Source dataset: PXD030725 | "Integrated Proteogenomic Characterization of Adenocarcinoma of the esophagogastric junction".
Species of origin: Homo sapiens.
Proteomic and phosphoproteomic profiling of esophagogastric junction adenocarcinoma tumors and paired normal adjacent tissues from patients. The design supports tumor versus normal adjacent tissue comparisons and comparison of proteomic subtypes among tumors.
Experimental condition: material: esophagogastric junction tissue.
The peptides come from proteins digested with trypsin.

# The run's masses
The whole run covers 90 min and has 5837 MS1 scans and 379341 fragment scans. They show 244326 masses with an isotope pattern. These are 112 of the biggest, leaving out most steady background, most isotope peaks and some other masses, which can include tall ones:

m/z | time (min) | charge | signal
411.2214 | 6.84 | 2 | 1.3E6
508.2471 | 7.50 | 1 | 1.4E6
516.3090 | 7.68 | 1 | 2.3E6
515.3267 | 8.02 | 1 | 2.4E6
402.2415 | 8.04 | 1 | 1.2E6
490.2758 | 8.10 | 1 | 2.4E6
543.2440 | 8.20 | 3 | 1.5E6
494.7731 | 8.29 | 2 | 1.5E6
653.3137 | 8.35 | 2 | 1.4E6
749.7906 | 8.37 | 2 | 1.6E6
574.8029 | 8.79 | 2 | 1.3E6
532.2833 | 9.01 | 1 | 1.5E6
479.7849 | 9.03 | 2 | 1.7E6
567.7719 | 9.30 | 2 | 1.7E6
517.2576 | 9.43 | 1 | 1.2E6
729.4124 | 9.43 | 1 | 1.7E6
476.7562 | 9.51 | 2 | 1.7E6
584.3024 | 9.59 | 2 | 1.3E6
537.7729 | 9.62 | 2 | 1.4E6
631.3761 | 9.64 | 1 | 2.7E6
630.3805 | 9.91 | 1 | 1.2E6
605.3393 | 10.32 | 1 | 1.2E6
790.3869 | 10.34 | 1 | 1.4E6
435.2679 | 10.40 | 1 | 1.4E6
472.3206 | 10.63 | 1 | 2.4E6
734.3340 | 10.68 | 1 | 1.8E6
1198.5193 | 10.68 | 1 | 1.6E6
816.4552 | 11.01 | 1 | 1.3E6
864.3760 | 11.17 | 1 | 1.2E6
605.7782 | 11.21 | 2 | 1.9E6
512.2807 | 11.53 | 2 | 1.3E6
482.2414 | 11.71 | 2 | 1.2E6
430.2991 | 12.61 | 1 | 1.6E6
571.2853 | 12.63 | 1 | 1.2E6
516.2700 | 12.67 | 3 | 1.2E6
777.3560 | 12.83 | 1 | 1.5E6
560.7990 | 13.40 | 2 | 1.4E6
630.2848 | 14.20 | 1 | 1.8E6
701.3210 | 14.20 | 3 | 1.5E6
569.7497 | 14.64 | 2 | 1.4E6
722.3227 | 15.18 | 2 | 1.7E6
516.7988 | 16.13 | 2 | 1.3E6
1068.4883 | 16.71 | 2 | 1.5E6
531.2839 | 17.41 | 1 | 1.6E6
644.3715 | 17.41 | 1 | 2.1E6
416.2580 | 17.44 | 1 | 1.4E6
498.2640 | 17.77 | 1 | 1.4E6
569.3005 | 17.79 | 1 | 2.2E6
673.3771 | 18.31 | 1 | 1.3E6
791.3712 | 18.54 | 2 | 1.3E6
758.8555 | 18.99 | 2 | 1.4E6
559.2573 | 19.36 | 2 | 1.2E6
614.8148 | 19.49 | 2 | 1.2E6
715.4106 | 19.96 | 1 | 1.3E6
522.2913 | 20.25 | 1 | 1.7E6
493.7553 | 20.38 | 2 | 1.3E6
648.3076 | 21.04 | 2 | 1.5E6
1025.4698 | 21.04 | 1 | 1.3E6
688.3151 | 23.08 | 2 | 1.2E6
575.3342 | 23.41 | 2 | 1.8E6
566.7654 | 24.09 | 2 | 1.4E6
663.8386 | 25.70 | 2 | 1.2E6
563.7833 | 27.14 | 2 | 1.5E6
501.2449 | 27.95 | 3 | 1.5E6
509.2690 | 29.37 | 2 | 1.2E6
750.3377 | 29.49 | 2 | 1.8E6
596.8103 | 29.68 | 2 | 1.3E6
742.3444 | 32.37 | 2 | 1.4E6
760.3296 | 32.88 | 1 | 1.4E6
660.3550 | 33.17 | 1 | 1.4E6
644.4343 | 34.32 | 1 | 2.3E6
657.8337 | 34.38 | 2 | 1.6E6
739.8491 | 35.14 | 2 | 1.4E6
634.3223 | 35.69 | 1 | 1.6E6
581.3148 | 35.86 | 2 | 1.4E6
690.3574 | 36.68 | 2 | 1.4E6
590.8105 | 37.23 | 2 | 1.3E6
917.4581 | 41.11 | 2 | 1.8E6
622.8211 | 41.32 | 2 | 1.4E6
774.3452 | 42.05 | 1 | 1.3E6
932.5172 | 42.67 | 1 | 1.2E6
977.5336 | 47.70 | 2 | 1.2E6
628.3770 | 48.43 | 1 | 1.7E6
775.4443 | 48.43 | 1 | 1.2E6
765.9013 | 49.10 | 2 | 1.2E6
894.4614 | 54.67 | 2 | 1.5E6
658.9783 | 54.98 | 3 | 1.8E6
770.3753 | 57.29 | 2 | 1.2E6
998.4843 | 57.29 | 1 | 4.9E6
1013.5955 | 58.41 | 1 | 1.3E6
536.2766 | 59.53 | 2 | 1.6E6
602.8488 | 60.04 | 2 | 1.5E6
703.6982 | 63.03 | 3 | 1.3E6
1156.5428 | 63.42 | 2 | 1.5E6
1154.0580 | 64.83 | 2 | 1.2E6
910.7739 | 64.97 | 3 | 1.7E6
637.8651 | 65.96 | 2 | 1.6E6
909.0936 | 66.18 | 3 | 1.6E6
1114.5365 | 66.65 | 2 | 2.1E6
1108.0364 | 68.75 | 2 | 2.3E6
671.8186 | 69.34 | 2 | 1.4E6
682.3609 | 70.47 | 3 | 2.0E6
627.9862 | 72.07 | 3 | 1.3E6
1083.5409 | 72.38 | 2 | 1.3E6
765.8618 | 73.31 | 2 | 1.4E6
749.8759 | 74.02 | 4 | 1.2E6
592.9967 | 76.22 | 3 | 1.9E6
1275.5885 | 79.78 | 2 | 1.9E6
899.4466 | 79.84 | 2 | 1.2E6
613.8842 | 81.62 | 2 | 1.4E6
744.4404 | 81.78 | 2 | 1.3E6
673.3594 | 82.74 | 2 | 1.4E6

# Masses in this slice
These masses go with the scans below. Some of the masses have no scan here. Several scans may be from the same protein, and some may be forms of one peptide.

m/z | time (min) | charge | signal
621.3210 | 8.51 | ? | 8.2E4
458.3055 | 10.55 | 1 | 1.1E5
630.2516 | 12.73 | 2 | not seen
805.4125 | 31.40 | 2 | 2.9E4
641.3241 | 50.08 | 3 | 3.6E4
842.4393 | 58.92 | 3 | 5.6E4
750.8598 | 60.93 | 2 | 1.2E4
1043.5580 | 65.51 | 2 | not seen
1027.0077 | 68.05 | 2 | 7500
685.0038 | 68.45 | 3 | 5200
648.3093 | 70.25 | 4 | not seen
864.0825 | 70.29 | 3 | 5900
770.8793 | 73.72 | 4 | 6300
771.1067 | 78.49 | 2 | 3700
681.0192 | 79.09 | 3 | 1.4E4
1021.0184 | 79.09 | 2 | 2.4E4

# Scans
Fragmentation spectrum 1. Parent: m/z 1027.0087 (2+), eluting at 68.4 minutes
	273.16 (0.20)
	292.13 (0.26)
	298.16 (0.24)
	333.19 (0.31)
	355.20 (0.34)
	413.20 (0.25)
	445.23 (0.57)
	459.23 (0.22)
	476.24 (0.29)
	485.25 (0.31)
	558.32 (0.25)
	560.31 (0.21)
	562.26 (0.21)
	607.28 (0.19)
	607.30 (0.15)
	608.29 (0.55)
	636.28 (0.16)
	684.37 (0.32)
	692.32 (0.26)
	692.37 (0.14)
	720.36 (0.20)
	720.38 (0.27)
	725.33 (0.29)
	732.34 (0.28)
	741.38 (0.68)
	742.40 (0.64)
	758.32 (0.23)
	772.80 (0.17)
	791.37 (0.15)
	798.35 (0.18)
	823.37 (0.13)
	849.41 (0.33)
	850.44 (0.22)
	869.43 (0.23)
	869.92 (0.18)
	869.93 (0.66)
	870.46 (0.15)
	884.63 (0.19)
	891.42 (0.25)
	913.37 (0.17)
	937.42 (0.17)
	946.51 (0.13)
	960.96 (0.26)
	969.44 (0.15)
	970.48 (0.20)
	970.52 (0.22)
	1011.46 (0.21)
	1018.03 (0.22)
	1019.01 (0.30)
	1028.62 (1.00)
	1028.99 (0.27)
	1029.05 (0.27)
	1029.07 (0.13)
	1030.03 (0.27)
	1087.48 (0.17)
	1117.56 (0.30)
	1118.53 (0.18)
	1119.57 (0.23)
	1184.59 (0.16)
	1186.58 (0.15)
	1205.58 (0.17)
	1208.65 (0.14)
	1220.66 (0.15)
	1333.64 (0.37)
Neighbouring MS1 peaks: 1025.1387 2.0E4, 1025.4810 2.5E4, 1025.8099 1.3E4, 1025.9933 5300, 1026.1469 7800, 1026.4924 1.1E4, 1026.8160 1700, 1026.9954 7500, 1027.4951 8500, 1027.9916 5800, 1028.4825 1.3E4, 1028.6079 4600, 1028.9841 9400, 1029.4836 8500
Ranking:
#1 MLAQYIESFTQGSIEAHK (50%)
#2 something unlisted (50%)
Protein: Dipeptidyl peptidase 3 (DPP3, Q9NY33), if the peptide is right
Labelled peaks: 741.38: y7 | 1333.64: y12 | 849.41: b7 | 684.37: y6 | 1117.56: y10 | 720.38: b6 | 298.16: b3-H2O | 869.43: y8 | 970.48: y9 | 1184.59: b10 | 607.30: b5 | 1186.58: y11-H2O

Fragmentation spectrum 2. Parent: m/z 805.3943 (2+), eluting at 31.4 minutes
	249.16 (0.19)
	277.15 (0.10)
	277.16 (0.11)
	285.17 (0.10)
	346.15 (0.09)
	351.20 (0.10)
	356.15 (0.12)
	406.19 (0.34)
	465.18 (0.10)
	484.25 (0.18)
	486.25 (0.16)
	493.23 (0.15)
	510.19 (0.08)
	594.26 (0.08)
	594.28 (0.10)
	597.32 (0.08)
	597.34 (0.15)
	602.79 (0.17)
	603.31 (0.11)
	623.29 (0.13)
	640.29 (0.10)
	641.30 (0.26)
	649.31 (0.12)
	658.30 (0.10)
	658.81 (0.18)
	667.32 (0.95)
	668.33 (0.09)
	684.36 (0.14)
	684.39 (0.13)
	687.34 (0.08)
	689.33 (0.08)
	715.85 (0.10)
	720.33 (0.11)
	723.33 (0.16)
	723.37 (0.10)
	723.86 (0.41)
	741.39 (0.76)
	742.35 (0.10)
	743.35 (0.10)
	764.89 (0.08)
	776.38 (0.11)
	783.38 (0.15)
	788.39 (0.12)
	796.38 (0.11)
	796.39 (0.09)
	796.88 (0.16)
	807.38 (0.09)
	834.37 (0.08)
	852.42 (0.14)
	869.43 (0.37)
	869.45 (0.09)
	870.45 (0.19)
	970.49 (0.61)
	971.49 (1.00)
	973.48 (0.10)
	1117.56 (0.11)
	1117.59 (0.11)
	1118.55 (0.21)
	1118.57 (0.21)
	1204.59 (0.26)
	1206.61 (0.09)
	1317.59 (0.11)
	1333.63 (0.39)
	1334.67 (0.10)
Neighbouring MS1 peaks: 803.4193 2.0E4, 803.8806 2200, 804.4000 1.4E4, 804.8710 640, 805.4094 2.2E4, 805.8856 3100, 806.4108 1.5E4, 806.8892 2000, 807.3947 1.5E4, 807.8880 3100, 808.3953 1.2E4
Ranking:
#1 YIESFTQGSIEAHK (99%)
Protein: Dipeptidyl peptidase 3 (DPP3, Q9NY33)
Labelled peaks: 667.32: y12 2+ | 741.39: y7 | 970.49: y9 | 723.86: y13 2+ | 1333.63: y12 | 406.19: b3 | 1204.59: y11 | 249.16: a2 | 658.81: y12-NH3 2+ | 484.25: y4 | 602.79: y11 2+ | 796.88: p-NH3 2+ | 723.33: b6-H2O | 493.23: b4 | 684.36: y6 | 852.42: y8-NH3 | 1117.56: y10 | 277.15: b2 | 594.28: y11-NH3 2+ | 640.29: b5 | 723.37: y7-H2O | 796.39: p-H2O 2+

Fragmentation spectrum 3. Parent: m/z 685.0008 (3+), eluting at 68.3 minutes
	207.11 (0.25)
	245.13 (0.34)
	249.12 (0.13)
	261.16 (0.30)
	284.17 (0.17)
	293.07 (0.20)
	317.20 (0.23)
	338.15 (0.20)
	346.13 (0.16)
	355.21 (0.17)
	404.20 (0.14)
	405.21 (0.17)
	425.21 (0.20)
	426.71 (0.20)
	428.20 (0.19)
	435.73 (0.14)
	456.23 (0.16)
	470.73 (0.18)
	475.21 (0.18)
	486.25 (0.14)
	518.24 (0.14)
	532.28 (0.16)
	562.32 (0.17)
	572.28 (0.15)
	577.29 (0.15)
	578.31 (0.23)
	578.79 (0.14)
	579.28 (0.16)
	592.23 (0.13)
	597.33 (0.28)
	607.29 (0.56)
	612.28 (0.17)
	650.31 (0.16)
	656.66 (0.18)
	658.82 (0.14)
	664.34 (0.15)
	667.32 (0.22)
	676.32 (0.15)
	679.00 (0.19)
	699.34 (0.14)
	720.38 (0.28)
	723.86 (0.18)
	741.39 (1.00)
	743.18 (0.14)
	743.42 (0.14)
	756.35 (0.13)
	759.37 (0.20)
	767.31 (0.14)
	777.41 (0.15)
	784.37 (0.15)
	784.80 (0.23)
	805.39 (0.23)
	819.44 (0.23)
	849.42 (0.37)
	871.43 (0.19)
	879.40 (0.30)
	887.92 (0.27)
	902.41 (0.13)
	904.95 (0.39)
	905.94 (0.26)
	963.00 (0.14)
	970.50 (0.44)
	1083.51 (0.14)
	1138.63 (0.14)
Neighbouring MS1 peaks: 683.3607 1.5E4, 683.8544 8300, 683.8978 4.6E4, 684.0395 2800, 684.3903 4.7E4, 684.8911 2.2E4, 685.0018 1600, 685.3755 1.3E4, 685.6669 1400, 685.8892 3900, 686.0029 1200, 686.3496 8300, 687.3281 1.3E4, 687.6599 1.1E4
Compared with scan 2, this peptide measures about 443.21 Da heavier. Shared peaks include scan 2's y7, y9, y12 2+ and y13 2+. Moved by the same mass: scan 2's b3 to 849.42 (b7 here), b5 to 1083.51 (b9 here).
Ranking:
#1 MLAQYIESFTQGSIEAHK (99%)
Protein: Dipeptidyl peptidase 3 (DPP3, Q9NY33)
Labelled peaks: 741.39: y7 | 607.29: b5 | 970.50: y9 | 904.95: y16 2+ | 849.42: b7 | 245.13: b2 | 720.38: b6 | 597.33: y5 | 805.39: y14 2+ | 667.32: y12 2+ | 426.71: y8-NH3 2+ | 679.00: p-H2O 3+ | 723.86: y13 2+ | 355.21: y3 | 284.17: y2 | 405.21: internal QYI | 1083.51: b9 | 658.82: y12-NH3 2+

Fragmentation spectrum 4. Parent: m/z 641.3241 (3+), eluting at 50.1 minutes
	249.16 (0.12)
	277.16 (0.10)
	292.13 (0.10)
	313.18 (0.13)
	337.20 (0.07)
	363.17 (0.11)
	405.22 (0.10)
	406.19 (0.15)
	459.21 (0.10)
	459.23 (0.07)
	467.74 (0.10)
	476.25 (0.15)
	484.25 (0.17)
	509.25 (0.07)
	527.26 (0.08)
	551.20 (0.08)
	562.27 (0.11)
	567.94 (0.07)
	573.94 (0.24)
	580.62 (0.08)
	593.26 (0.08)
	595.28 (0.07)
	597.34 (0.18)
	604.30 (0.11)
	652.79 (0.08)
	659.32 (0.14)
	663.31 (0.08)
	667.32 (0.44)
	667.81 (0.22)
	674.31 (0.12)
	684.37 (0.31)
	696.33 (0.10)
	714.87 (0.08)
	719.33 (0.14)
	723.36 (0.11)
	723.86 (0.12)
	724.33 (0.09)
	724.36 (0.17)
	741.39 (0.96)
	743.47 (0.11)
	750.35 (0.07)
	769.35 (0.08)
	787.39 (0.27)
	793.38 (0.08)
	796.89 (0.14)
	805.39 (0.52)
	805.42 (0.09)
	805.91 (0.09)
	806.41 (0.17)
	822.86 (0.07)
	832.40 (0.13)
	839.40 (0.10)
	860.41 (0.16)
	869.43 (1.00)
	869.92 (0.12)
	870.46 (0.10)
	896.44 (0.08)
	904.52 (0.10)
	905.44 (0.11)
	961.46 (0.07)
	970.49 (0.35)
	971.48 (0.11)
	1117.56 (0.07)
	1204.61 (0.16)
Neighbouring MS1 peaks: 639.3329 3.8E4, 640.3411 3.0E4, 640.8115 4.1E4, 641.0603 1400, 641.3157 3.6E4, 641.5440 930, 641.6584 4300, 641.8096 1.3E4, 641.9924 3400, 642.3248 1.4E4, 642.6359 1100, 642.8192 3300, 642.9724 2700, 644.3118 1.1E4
Against scan 3, the neutral mass is about 131.03 Da lighter. Shared peaks include scan 3's y5, y7, y9, y12 2+, y13 2+ and y14 2+. Moved by the same mass: scan 3's b5 to 476.25 (b4 here).
Ranking:
#1 LAQYIESFTQGSIEAHK (99%)
Protein: Dipeptidyl peptidase 3 (DPP3, Q9NY33)
Labelled peaks: 869.43: y8 | 741.39: y7 | 805.39: y14 2+ | 667.32: y12 2+ | 970.49: y9 | 684.37: y6 | 787.39: b7-H2O | 597.34: y5 | 724.36: y7-NH3 | 484.25: y4 | 1204.61: y11 | 860.41: y15-H2O 2+ | 406.19: internal YIE | 476.25: b4 | 796.89: y14-NH3 2+ | 313.18: b3 | 723.86: y13 2+ | 363.17: internal AQY | 405.22: internal QYI | 292.13: internal QY | 805.42: b7 | 896.44: y16-NH3 2+ | 714.87: y13-H2O 2+ | 459.23: b4-NH3 | 1117.56: y10

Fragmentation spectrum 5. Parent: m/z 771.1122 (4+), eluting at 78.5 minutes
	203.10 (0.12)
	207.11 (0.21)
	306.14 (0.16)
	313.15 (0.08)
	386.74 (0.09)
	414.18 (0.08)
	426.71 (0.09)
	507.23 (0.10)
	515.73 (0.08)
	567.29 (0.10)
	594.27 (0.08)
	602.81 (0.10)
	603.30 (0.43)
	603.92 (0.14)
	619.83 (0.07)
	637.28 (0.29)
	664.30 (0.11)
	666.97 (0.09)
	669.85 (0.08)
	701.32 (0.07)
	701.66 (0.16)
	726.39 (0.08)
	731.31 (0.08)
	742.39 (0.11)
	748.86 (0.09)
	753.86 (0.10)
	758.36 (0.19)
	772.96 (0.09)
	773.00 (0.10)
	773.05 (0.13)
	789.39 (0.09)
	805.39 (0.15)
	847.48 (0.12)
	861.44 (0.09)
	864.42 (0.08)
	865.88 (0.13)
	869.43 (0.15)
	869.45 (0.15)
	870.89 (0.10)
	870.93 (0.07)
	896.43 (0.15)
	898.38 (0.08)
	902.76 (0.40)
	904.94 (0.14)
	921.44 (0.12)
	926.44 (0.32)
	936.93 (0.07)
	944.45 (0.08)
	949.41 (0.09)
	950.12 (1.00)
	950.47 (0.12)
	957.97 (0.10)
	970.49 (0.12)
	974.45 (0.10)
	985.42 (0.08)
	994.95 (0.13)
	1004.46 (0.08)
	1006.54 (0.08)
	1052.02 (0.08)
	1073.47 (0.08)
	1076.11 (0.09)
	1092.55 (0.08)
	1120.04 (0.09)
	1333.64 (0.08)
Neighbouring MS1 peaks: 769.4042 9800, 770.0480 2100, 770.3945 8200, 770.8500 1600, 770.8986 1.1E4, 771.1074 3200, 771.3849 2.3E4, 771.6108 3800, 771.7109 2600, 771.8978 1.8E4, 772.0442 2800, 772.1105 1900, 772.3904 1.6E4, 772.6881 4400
Against scan 3, this peptide measures about 1028.44 Da heavier. Recurring here: scan 3's y9, y14 2+ and y16 2+.
Ranking:
#1 AYAANSHQGQ[Deamidated]MLAQYIESFTQGSIEAHK (50%)
#2 AYAAN[Deamidated]SHQGQMLAQYIESFTQGSIEAHK (25%)
#3 AYAANSHQ[Deamidated]GQMLAQYIESFTQGSIEAHK (5%)
#4 something unlisted (20%)
Protein: Dipeptidyl peptidase 3 (DPP3, Q9NY33), if the peptide is right
Labelled peaks (top candidate): 637.28: b12 2+ | 207.11: a2 | 306.14: b3 | 896.43: y16-NH3 2+ | 869.43: y15 2+ | 805.39: y14 2+ | 869.45: y8 | 904.94: y16 2+ | 970.49: y9 | 664.30: b13-NH3 2+ | 974.45: b18-NH3 2+ | 602.81: y11 2+ | 426.71: y8-NH3 2+ | 1120.04: y20 2+ | 1333.64: y12 | 864.42: y23 3+

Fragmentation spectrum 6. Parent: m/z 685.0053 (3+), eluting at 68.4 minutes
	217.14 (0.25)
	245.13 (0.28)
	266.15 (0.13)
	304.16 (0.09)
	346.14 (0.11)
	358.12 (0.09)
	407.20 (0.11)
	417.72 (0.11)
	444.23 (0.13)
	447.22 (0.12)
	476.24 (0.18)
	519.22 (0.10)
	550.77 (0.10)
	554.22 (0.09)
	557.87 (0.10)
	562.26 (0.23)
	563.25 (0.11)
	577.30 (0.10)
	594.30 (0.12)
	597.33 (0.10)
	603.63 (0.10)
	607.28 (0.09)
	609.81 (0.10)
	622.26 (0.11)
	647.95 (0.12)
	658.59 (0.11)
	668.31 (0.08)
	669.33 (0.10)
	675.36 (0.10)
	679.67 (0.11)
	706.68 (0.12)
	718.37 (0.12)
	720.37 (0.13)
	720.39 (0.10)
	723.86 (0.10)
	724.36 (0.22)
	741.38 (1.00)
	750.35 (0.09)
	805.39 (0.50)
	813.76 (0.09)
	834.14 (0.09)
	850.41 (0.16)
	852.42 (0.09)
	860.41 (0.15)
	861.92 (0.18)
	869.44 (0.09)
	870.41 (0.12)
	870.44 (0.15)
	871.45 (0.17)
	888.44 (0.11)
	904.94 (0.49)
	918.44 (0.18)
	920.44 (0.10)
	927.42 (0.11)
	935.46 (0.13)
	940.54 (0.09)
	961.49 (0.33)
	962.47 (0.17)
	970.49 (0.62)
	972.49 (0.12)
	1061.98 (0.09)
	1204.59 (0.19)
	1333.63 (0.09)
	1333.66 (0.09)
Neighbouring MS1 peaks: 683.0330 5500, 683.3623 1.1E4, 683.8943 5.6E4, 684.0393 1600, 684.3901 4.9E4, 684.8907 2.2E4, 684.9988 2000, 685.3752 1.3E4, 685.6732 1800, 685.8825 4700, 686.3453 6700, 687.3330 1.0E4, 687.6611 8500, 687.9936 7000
Same precursor as scan 3 and at about the same time. Shared peaks include scan 3's b5, b6, y5, y7, y9, y13 2+, y14 2+ and y16 2+.
Ranking:
#1 MLAQYIESFTQGSIEAHK (99%)
Protein: Dipeptidyl peptidase 3 (DPP3, Q9NY33)
Labelled peaks: 741.38: y7 | 970.49: y9 | 805.39: y14 2+ | 904.94: y16 2+ | 961.49: y17 2+ | 245.13: b2 | 217.14: a2 | 724.36: y7-NH3 | 1204.59: y11 | 476.24: internal LAQY | 918.44: b8-H2O | 860.41: y15-H2O 2+ | 444.23: b4 | 720.37: b6 | 603.63: y16 3+ | 550.77: y10-NH3 2+ | 597.33: y5 | 723.86: y13 2+ | 869.44: y8 | 607.28: b5 | 1333.63: y12 | 852.42: y8-NH3

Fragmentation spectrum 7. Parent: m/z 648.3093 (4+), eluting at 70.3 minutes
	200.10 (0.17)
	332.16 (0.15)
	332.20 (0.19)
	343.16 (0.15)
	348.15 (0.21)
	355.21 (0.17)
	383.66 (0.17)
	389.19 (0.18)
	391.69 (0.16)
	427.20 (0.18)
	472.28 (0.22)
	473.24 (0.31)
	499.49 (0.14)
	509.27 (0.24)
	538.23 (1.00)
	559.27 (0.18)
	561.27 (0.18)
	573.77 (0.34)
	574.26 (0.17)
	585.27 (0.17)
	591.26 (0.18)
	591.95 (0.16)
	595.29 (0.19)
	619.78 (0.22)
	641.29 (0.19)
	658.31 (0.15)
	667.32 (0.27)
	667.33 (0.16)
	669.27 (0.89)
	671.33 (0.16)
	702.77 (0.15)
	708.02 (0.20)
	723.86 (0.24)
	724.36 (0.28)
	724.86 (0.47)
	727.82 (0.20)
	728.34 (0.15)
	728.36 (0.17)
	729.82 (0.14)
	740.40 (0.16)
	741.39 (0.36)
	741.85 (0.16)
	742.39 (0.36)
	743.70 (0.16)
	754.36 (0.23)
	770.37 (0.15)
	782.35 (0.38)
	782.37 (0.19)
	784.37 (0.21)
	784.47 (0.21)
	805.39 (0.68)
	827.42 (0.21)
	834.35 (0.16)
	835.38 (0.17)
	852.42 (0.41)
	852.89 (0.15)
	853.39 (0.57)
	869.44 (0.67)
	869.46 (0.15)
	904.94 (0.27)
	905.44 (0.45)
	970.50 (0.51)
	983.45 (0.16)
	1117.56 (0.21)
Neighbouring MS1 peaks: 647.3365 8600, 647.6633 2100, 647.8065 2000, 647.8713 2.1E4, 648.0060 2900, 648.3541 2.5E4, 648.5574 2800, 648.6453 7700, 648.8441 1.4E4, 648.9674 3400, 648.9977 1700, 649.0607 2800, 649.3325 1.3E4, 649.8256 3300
Compared with scan 6, this peptide measures about 537.21 Da heavier. Shared peaks include scan 6's y7, y8, y9, y13 2+, y14 2+ and y16 2+. Moved by the same mass: scan 6's b2 to 782.35 (b7 here).
Ranking:
#1 SHQGQMLAQYIESFTQGSIEAHK (99%)
Protein: Dipeptidyl peptidase 3 (DPP3, Q9NY33)
Labelled peaks: 538.23: b5 | 669.27: b6 | 805.39: y14 2+ | 869.44: y8 | 853.39: b8 | 970.50: y9 | 905.44: y16 2+ isotope | 852.42: y8-NH3 | 782.35: b7 | 741.39: y7 | 724.36: y7-NH3 | 667.32: y12 2+ | 904.94: y16 2+ | 723.86: y13 2+ | 1117.56: y10 | 427.20: b8 2+ | 835.38: b8-H2O | 200.10: internal AQ | 355.21: y3 | 667.33: y6-NH3 | 391.69: b7 2+ | 852.89: b15-NH3 2+ | 658.31: y12-H2O 2+ | 728.34: b13-H2O 2+

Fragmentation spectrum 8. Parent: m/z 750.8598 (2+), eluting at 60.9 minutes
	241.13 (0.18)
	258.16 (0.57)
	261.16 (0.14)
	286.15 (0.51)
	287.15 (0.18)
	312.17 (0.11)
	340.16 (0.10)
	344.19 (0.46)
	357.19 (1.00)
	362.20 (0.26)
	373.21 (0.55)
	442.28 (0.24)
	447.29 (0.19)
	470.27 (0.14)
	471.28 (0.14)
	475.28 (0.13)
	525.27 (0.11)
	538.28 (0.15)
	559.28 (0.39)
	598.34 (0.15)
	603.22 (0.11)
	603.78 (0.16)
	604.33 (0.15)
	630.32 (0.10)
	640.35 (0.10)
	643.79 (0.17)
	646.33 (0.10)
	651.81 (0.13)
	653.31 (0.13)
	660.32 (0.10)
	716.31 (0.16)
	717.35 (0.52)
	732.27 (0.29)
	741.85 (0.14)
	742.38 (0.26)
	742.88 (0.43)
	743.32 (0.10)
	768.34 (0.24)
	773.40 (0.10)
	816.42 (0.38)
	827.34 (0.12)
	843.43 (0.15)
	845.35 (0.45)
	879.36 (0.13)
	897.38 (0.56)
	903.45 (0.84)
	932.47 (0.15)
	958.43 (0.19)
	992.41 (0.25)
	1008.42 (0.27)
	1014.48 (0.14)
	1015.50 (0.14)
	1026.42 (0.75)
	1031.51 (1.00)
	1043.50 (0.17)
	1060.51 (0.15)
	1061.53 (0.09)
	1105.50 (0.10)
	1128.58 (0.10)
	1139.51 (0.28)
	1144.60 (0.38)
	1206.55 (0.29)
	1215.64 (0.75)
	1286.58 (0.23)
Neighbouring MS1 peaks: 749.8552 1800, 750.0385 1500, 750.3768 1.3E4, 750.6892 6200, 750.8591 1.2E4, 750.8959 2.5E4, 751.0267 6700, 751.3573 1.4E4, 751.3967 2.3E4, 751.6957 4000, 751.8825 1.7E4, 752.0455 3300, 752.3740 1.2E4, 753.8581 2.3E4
Ranking:
#1 LTFLEEDDKDLY (99%)
Protein: Dipeptidyl peptidase 3 (DPP3, Q9NY33)
Labelled peaks: 1026.42: y8 | 897.38: y7 | 344.19: b3-H2O | 1206.55: b10 | 1139.51: y9 | 1008.42: y8-H2O | 362.20: b3 | 768.34: y6 | 1286.58: y10 | 643.79: y10 2+ | 603.78: b10 2+ | 604.33: b5 | 538.28: y4 | 741.85: p-H2O 2+ | 653.31: y5 | 475.28: b4 | 651.81: b11-NH3 2+ | 879.36: y7-H2O | 660.32: b11 2+

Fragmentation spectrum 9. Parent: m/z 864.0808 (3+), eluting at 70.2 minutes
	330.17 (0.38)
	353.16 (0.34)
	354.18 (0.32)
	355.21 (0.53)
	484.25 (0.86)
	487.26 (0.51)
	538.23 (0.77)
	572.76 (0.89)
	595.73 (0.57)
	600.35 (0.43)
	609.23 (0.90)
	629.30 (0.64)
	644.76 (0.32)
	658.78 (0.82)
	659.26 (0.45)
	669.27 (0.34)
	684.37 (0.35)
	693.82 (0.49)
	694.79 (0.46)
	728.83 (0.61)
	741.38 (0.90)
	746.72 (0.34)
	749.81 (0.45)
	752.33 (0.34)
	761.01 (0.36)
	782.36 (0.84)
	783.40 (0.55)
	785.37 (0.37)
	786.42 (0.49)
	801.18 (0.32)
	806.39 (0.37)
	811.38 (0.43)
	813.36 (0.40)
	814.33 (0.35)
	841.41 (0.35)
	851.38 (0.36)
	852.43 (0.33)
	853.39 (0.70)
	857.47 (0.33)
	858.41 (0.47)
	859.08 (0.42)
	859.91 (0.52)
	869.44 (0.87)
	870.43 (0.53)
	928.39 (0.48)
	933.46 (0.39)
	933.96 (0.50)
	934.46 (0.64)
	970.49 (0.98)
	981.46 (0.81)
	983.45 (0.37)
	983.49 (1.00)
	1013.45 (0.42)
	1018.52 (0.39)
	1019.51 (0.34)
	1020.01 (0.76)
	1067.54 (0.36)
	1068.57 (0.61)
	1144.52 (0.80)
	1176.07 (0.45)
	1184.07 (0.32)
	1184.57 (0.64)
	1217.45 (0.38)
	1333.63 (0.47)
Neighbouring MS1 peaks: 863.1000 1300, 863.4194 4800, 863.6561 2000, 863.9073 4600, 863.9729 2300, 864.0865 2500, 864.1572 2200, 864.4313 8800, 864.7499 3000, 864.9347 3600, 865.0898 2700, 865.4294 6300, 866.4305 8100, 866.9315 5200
The same neutral mass as scan 7, at another charge and at about the same time. Recurring here: that scan's b5, b6, b7, b8, y3, y7, y8 and y9.
Ranking:
#1 SHQGQMLAQYIESFTQGSIEAHK (99%)
Protein: Dipeptidyl peptidase 3 (DPP3, Q9NY33)
Labelled peaks: 970.49: y9 | 741.38: y7 | 572.76: b10 2+ | 869.44: y8 | 484.25: y4 | 782.36: b7 | 981.46: b9 | 1144.52: b10 | 538.23: b5 | 853.39: b8 | 629.30: b11 2+ | 728.83: b13-NH3 2+ | 355.21: y3 | 693.82: b12 2+ | 1333.63: y12 | 858.41: p-NH3 3+ | 684.37: y6 | 353.16: b3 | 669.27: b6 | 852.43: y8-NH3

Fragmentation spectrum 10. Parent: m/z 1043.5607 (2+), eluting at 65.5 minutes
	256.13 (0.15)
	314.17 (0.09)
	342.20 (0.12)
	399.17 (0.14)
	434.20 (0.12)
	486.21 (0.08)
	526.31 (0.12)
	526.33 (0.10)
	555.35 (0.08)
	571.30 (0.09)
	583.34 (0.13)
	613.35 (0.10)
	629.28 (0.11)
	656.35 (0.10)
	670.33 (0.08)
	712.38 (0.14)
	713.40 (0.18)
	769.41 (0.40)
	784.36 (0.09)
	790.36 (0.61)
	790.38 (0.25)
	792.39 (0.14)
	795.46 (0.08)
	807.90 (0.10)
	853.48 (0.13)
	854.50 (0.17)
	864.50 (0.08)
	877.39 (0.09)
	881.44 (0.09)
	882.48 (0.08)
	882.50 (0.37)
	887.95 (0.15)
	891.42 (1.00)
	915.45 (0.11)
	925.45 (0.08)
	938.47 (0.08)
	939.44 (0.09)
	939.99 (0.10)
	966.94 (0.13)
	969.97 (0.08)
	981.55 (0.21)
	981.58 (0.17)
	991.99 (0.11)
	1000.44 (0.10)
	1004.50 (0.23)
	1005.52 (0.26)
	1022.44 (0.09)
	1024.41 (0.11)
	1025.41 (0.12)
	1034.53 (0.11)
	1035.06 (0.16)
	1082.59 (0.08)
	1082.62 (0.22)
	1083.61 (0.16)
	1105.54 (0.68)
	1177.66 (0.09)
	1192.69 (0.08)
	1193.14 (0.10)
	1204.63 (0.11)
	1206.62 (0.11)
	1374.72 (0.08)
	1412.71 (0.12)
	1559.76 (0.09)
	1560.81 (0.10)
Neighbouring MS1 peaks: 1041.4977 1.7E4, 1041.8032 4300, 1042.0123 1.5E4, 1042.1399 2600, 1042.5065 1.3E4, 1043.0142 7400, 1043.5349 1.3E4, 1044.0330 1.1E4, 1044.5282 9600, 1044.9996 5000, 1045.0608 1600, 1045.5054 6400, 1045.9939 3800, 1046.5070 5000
Ranking:
#1 VLLEAGEGLVTITPTTGSDGR (99%)
Protein: Dipeptidyl peptidase 3 (DPP3, Q9NY33)
Labelled peaks: 891.42: y9 | 1105.54: y11 | 769.41: b8 | 882.50: b9 | 1005.52: y10 isotope | 790.38: y8 | 1004.50: y10 | 1082.62: b11 | 981.55: b10 | 854.50: a9 | 1035.06: p-NH3 2+ | 712.38: b7 | 583.34: b6 | 434.20: y4 | 1034.53: p-H2O 2+ | 1204.63: y12 | 526.33: b5 | 1560.81: y16 | 807.90: y17-NH3 2+ | 1374.72: y14 | 864.50: b9-H2O

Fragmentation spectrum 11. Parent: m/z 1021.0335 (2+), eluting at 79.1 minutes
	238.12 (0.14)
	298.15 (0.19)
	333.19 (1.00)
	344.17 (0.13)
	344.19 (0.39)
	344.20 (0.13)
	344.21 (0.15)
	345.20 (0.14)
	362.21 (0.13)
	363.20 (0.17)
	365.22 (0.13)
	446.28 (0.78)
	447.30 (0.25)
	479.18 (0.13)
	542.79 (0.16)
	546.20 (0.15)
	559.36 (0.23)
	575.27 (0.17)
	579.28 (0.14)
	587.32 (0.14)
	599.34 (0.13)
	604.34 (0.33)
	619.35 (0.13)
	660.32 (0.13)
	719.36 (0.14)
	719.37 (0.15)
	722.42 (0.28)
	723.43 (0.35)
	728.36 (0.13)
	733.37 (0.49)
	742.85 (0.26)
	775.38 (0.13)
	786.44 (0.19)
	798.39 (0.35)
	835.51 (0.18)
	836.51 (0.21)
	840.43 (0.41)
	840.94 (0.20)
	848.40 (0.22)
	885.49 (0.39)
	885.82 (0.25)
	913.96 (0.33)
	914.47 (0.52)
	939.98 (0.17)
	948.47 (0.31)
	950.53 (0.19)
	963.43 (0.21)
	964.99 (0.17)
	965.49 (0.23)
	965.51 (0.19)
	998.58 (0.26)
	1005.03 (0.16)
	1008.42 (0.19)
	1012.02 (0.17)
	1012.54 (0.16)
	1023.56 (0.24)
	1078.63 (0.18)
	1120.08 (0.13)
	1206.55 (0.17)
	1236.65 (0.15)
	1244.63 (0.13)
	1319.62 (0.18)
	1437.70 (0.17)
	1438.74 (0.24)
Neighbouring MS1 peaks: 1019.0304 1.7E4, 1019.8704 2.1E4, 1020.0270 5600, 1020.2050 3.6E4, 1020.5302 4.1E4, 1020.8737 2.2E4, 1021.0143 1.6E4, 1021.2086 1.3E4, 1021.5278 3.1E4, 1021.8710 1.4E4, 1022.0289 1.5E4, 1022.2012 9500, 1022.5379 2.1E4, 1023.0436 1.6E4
Relative to scan 8, this peptide measures about 540.35 Da heavier. The peaks in common include that scan's b3, b5, b10 and b11 2+. Shifted by that mass, divided by the ion's charge: scan 8's y4 to 1078.63 (y8 here), y7 to 1437.70 (y11 here), y10 2+ to 913.96 (y14 2+ here).
Ranking:
#1 LTFLEEDDKDLYILWK (99%)
Protein: Dipeptidyl peptidase 3 (DPP3, Q9NY33)
Labelled peaks: 333.19: y2 | 446.28: y3 | 914.47: y14 2+ isotope | 733.37: b6 | 840.43: y13 2+ | 798.39: b13 2+ | 604.34: b5 | 913.96: y14 2+ | 722.42: y5 | 559.36: y4 | 848.40: b7 | 963.43: b8 | 950.53: y7 | 1319.62: b11 | 1078.63: y8 | 835.51: y6 | 1206.55: b10 | 1437.70: y11 | 1012.02: p-H2O 2+ | 719.37: y11 2+ | 775.38: y12-NH3 2+ | 362.21: b3 | 344.20: b3-H2O | 660.32: b11 2+

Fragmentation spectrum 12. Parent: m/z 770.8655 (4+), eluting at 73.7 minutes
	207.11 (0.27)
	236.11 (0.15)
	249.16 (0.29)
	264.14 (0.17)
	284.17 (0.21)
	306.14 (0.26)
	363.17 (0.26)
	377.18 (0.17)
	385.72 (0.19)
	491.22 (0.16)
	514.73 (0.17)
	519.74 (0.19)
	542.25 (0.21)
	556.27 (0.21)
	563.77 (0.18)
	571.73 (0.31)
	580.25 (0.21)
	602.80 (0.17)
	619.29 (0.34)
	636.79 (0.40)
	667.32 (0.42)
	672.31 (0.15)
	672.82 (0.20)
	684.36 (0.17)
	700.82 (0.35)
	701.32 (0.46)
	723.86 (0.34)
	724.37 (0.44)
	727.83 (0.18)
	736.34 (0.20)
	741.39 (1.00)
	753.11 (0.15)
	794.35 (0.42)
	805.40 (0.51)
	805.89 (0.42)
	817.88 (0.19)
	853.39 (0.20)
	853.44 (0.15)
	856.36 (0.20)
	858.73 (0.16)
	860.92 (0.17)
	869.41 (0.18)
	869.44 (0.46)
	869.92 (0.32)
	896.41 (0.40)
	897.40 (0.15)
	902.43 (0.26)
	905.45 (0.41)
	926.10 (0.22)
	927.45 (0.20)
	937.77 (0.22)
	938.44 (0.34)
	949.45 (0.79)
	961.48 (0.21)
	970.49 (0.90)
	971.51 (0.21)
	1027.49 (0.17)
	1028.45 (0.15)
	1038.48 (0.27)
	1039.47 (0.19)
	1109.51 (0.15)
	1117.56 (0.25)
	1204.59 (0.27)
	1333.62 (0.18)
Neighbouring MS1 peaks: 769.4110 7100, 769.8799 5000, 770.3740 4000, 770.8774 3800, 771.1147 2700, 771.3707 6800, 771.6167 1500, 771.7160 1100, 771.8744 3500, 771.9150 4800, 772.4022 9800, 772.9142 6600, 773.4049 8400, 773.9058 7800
Against scan 9, the neutral mass is about 490.21 Da heavier. Shared peaks include scan 9's y6, y7, y8, y9 and y12. Moved by the same mass, divided by the ion's charge: scan 9's b5 to 1028.45 (b10 here), b10 2+ to 817.88 (b15 2+ here).
Ranking:
#1 AYAANSHQGQMLAQYIESFTQGSIEAHK (99%)
Protein: Dipeptidyl peptidase 3 (DPP3, Q9NY33)
Labelled peaks: 741.39: y7 | 970.49: y9 | 949.45: y26 3+ | 805.40: y14 2+ | 869.44: y8 | 724.37: y7-NH3 | 667.32: y12 2+ | 636.79: b12 2+ | 896.41: y16-NH3 2+ | 723.86: y13 2+ | 869.92: y15 2+ isotope | 571.73: b11-NH3 2+ | 207.11: a2 | 1204.59: y11 | 306.14: b3 | 363.17: internal AQY | 1117.56: y10 | 580.25: b11 2+ | 961.48: y17 2+ | 284.17: y2 | 672.82: b13 2+ isotope | 736.34: b14 2+ | 817.88: b15 2+ | 727.83: b14-NH3 2+ | 1333.62: y12 | 869.41: y15 2+ | 684.36: y6 | 377.18: b4 | 602.80: y11 2+ | 514.73: b10 2+ | 860.92: y15-NH3 2+ | 491.22: b5 | 1028.45: b10 | 672.31: b13 2+ | 753.11: y27 4+

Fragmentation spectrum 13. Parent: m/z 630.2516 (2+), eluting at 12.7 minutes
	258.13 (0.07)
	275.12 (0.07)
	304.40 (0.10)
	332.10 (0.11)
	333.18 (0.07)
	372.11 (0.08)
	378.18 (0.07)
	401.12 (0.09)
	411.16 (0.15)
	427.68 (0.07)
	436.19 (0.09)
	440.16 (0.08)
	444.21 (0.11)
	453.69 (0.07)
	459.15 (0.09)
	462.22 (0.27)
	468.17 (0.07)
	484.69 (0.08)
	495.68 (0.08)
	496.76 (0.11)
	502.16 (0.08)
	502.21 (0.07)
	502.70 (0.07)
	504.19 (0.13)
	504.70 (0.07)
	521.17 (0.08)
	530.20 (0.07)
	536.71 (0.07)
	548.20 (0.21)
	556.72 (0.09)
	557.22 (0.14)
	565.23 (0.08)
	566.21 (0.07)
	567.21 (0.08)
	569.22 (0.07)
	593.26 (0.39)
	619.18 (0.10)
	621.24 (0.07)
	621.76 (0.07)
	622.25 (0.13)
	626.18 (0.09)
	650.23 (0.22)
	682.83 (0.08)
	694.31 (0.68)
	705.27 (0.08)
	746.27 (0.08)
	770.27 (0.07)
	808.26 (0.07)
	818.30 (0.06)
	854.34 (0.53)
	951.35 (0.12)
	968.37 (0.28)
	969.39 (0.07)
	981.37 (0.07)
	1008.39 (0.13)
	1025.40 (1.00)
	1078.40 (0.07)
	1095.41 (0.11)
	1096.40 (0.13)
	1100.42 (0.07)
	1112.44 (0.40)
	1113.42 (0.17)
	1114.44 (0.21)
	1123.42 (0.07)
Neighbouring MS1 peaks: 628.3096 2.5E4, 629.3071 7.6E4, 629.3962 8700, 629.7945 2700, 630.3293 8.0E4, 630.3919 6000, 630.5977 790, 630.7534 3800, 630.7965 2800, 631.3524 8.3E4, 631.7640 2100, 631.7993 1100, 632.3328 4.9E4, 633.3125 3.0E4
Ranking:
#1 FSGNC[Carbamidomethyl]TMEDAK (99%)
Protein: Dipeptidyl peptidase 3 (DPP3, Q9NY33)
Labelled peaks: 1025.40: y9 | 694.31: y6 | 854.34: y7 | 1112.44: y10 | 593.26: y5 | 968.37: y8 | 462.22: y4 | 1008.39: y9-NH3 | 951.35: y8-NH3 | 444.21: y4-H2O | 332.10: internal GNC[Carbamidomethyl] | 556.72: y10 2+ | 484.69: y8 2+ | 333.18: y3 | 427.68: y7 2+ | 621.24: p-H2O 2+ | 566.21: b5 | 504.70: y9-NH3 2+

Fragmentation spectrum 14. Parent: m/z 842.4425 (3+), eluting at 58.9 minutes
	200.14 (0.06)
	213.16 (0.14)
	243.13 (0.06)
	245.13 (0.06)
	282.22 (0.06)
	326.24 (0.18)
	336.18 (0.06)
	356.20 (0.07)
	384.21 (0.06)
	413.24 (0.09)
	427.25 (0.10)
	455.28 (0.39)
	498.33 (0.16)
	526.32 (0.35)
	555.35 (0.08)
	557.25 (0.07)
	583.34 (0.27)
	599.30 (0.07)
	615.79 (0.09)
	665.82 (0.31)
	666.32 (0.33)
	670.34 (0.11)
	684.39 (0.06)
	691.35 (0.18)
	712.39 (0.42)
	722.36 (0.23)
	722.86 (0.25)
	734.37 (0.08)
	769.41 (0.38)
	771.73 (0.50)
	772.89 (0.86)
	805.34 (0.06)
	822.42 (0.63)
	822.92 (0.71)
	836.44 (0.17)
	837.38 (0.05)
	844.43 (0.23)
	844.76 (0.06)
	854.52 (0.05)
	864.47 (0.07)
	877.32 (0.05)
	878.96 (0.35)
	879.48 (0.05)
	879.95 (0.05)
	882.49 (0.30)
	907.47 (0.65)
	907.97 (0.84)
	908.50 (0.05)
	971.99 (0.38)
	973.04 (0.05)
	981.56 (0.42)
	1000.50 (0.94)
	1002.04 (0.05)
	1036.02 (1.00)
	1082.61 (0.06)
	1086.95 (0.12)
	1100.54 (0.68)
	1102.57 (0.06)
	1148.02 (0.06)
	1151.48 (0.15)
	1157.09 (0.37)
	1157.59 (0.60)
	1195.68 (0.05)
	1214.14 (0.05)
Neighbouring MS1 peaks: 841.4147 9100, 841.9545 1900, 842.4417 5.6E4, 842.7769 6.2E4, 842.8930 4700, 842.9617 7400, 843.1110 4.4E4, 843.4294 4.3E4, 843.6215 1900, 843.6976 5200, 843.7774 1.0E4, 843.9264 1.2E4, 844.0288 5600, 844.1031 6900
Relative to scan 10, the neutral mass is about 439.20 Da heavier. The peaks in common include scan 10's b5, b6, b7, b8, b9, b10 and b11.
Ranking:
#1 VLLEAGEGLVTITPTTGSDGRPDAR (99%)
Protein: Dipeptidyl peptidase 3 (DPP3, Q9NY33)
Labelled peaks: 1036.02: y21 2+ | 1000.50: y20 2+ | 772.89: y15 2+ | 907.97: y18 2+ isotope | 822.92: y16 2+ isotope | 1100.54: y22 2+ | 907.47: y18 2+ | 822.42: y16 2+ | 1157.59: y23 2+ isotope | 771.73: y23 3+ | 712.39: b7 | 981.56: b10 | 455.28: b4 | 971.99: y19 2+ | 769.41: b8 | 1157.09: y23 2+ | 878.96: y17 2+ | 526.32: b5 | 666.32: y13 2+ isotope | 665.82: y13 2+ | 882.49: b9 | 583.34: b6 | 722.86: y14 2+ isotope | 722.36: y14 2+ | 326.24: b3 | 836.44: p-H2O 3+ | 498.33: a5 | 213.16: b2 | 427.25: internal LLEA | 413.24: internal TITP | 864.47: b9-H2O | 243.13: internal LE | 684.39: a7 | 336.18: y6 2+ | 1082.61: b11 | 1195.68: b12

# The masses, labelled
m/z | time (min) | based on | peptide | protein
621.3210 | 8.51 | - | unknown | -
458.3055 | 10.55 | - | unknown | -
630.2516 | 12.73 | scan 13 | FSGNC[Carbamidomethyl]TMEDAK | DPP3
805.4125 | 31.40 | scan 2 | YIESFTQGSIEAHK | DPP3
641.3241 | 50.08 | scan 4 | LAQYIESFTQGSIEAHK | DPP3
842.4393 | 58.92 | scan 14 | VLLEAGEGLVTITPTTGSDGRPDAR | DPP3
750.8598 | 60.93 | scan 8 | LTFLEEDDKDLY | DPP3
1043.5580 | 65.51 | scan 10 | VLLEAGEGLVTITPTTGSDGR | DPP3
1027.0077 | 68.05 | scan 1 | MLAQYIESFTQGSIEAHK (uncertain) | DPP3, if the peptide is right
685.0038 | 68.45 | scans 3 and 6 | MLAQYIESFTQGSIEAHK | DPP3
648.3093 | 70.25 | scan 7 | SHQGQMLAQYIESFTQGSIEAHK | DPP3
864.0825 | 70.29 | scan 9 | SHQGQMLAQYIESFTQGSIEAHK | DPP3
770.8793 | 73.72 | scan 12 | AYAANSHQGQMLAQYIESFTQGSIEAHK | DPP3
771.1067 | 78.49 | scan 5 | AYAANSHQGQ[Deamidated]MLAQYIESFTQGSIEAHK (uncertain) | DPP3, if the peptide is right
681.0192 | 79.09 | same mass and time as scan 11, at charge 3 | LTFLEEDDKDLYILWK | DPP3
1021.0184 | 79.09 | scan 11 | LTFLEEDDKDLYILWK | DPP3

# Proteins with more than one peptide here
- Scans 2, 3, 4, 6, 7, 8, 9, 10, 11, 12, 13 and 14: 10 peptides of Dipeptidyl peptidase 3 (DPP3, Q9NY33). These scans cover residues 172-182, 267-294, 424-439 and 578-602 of its 737 residues. Scans 1 and 5 may belong here too.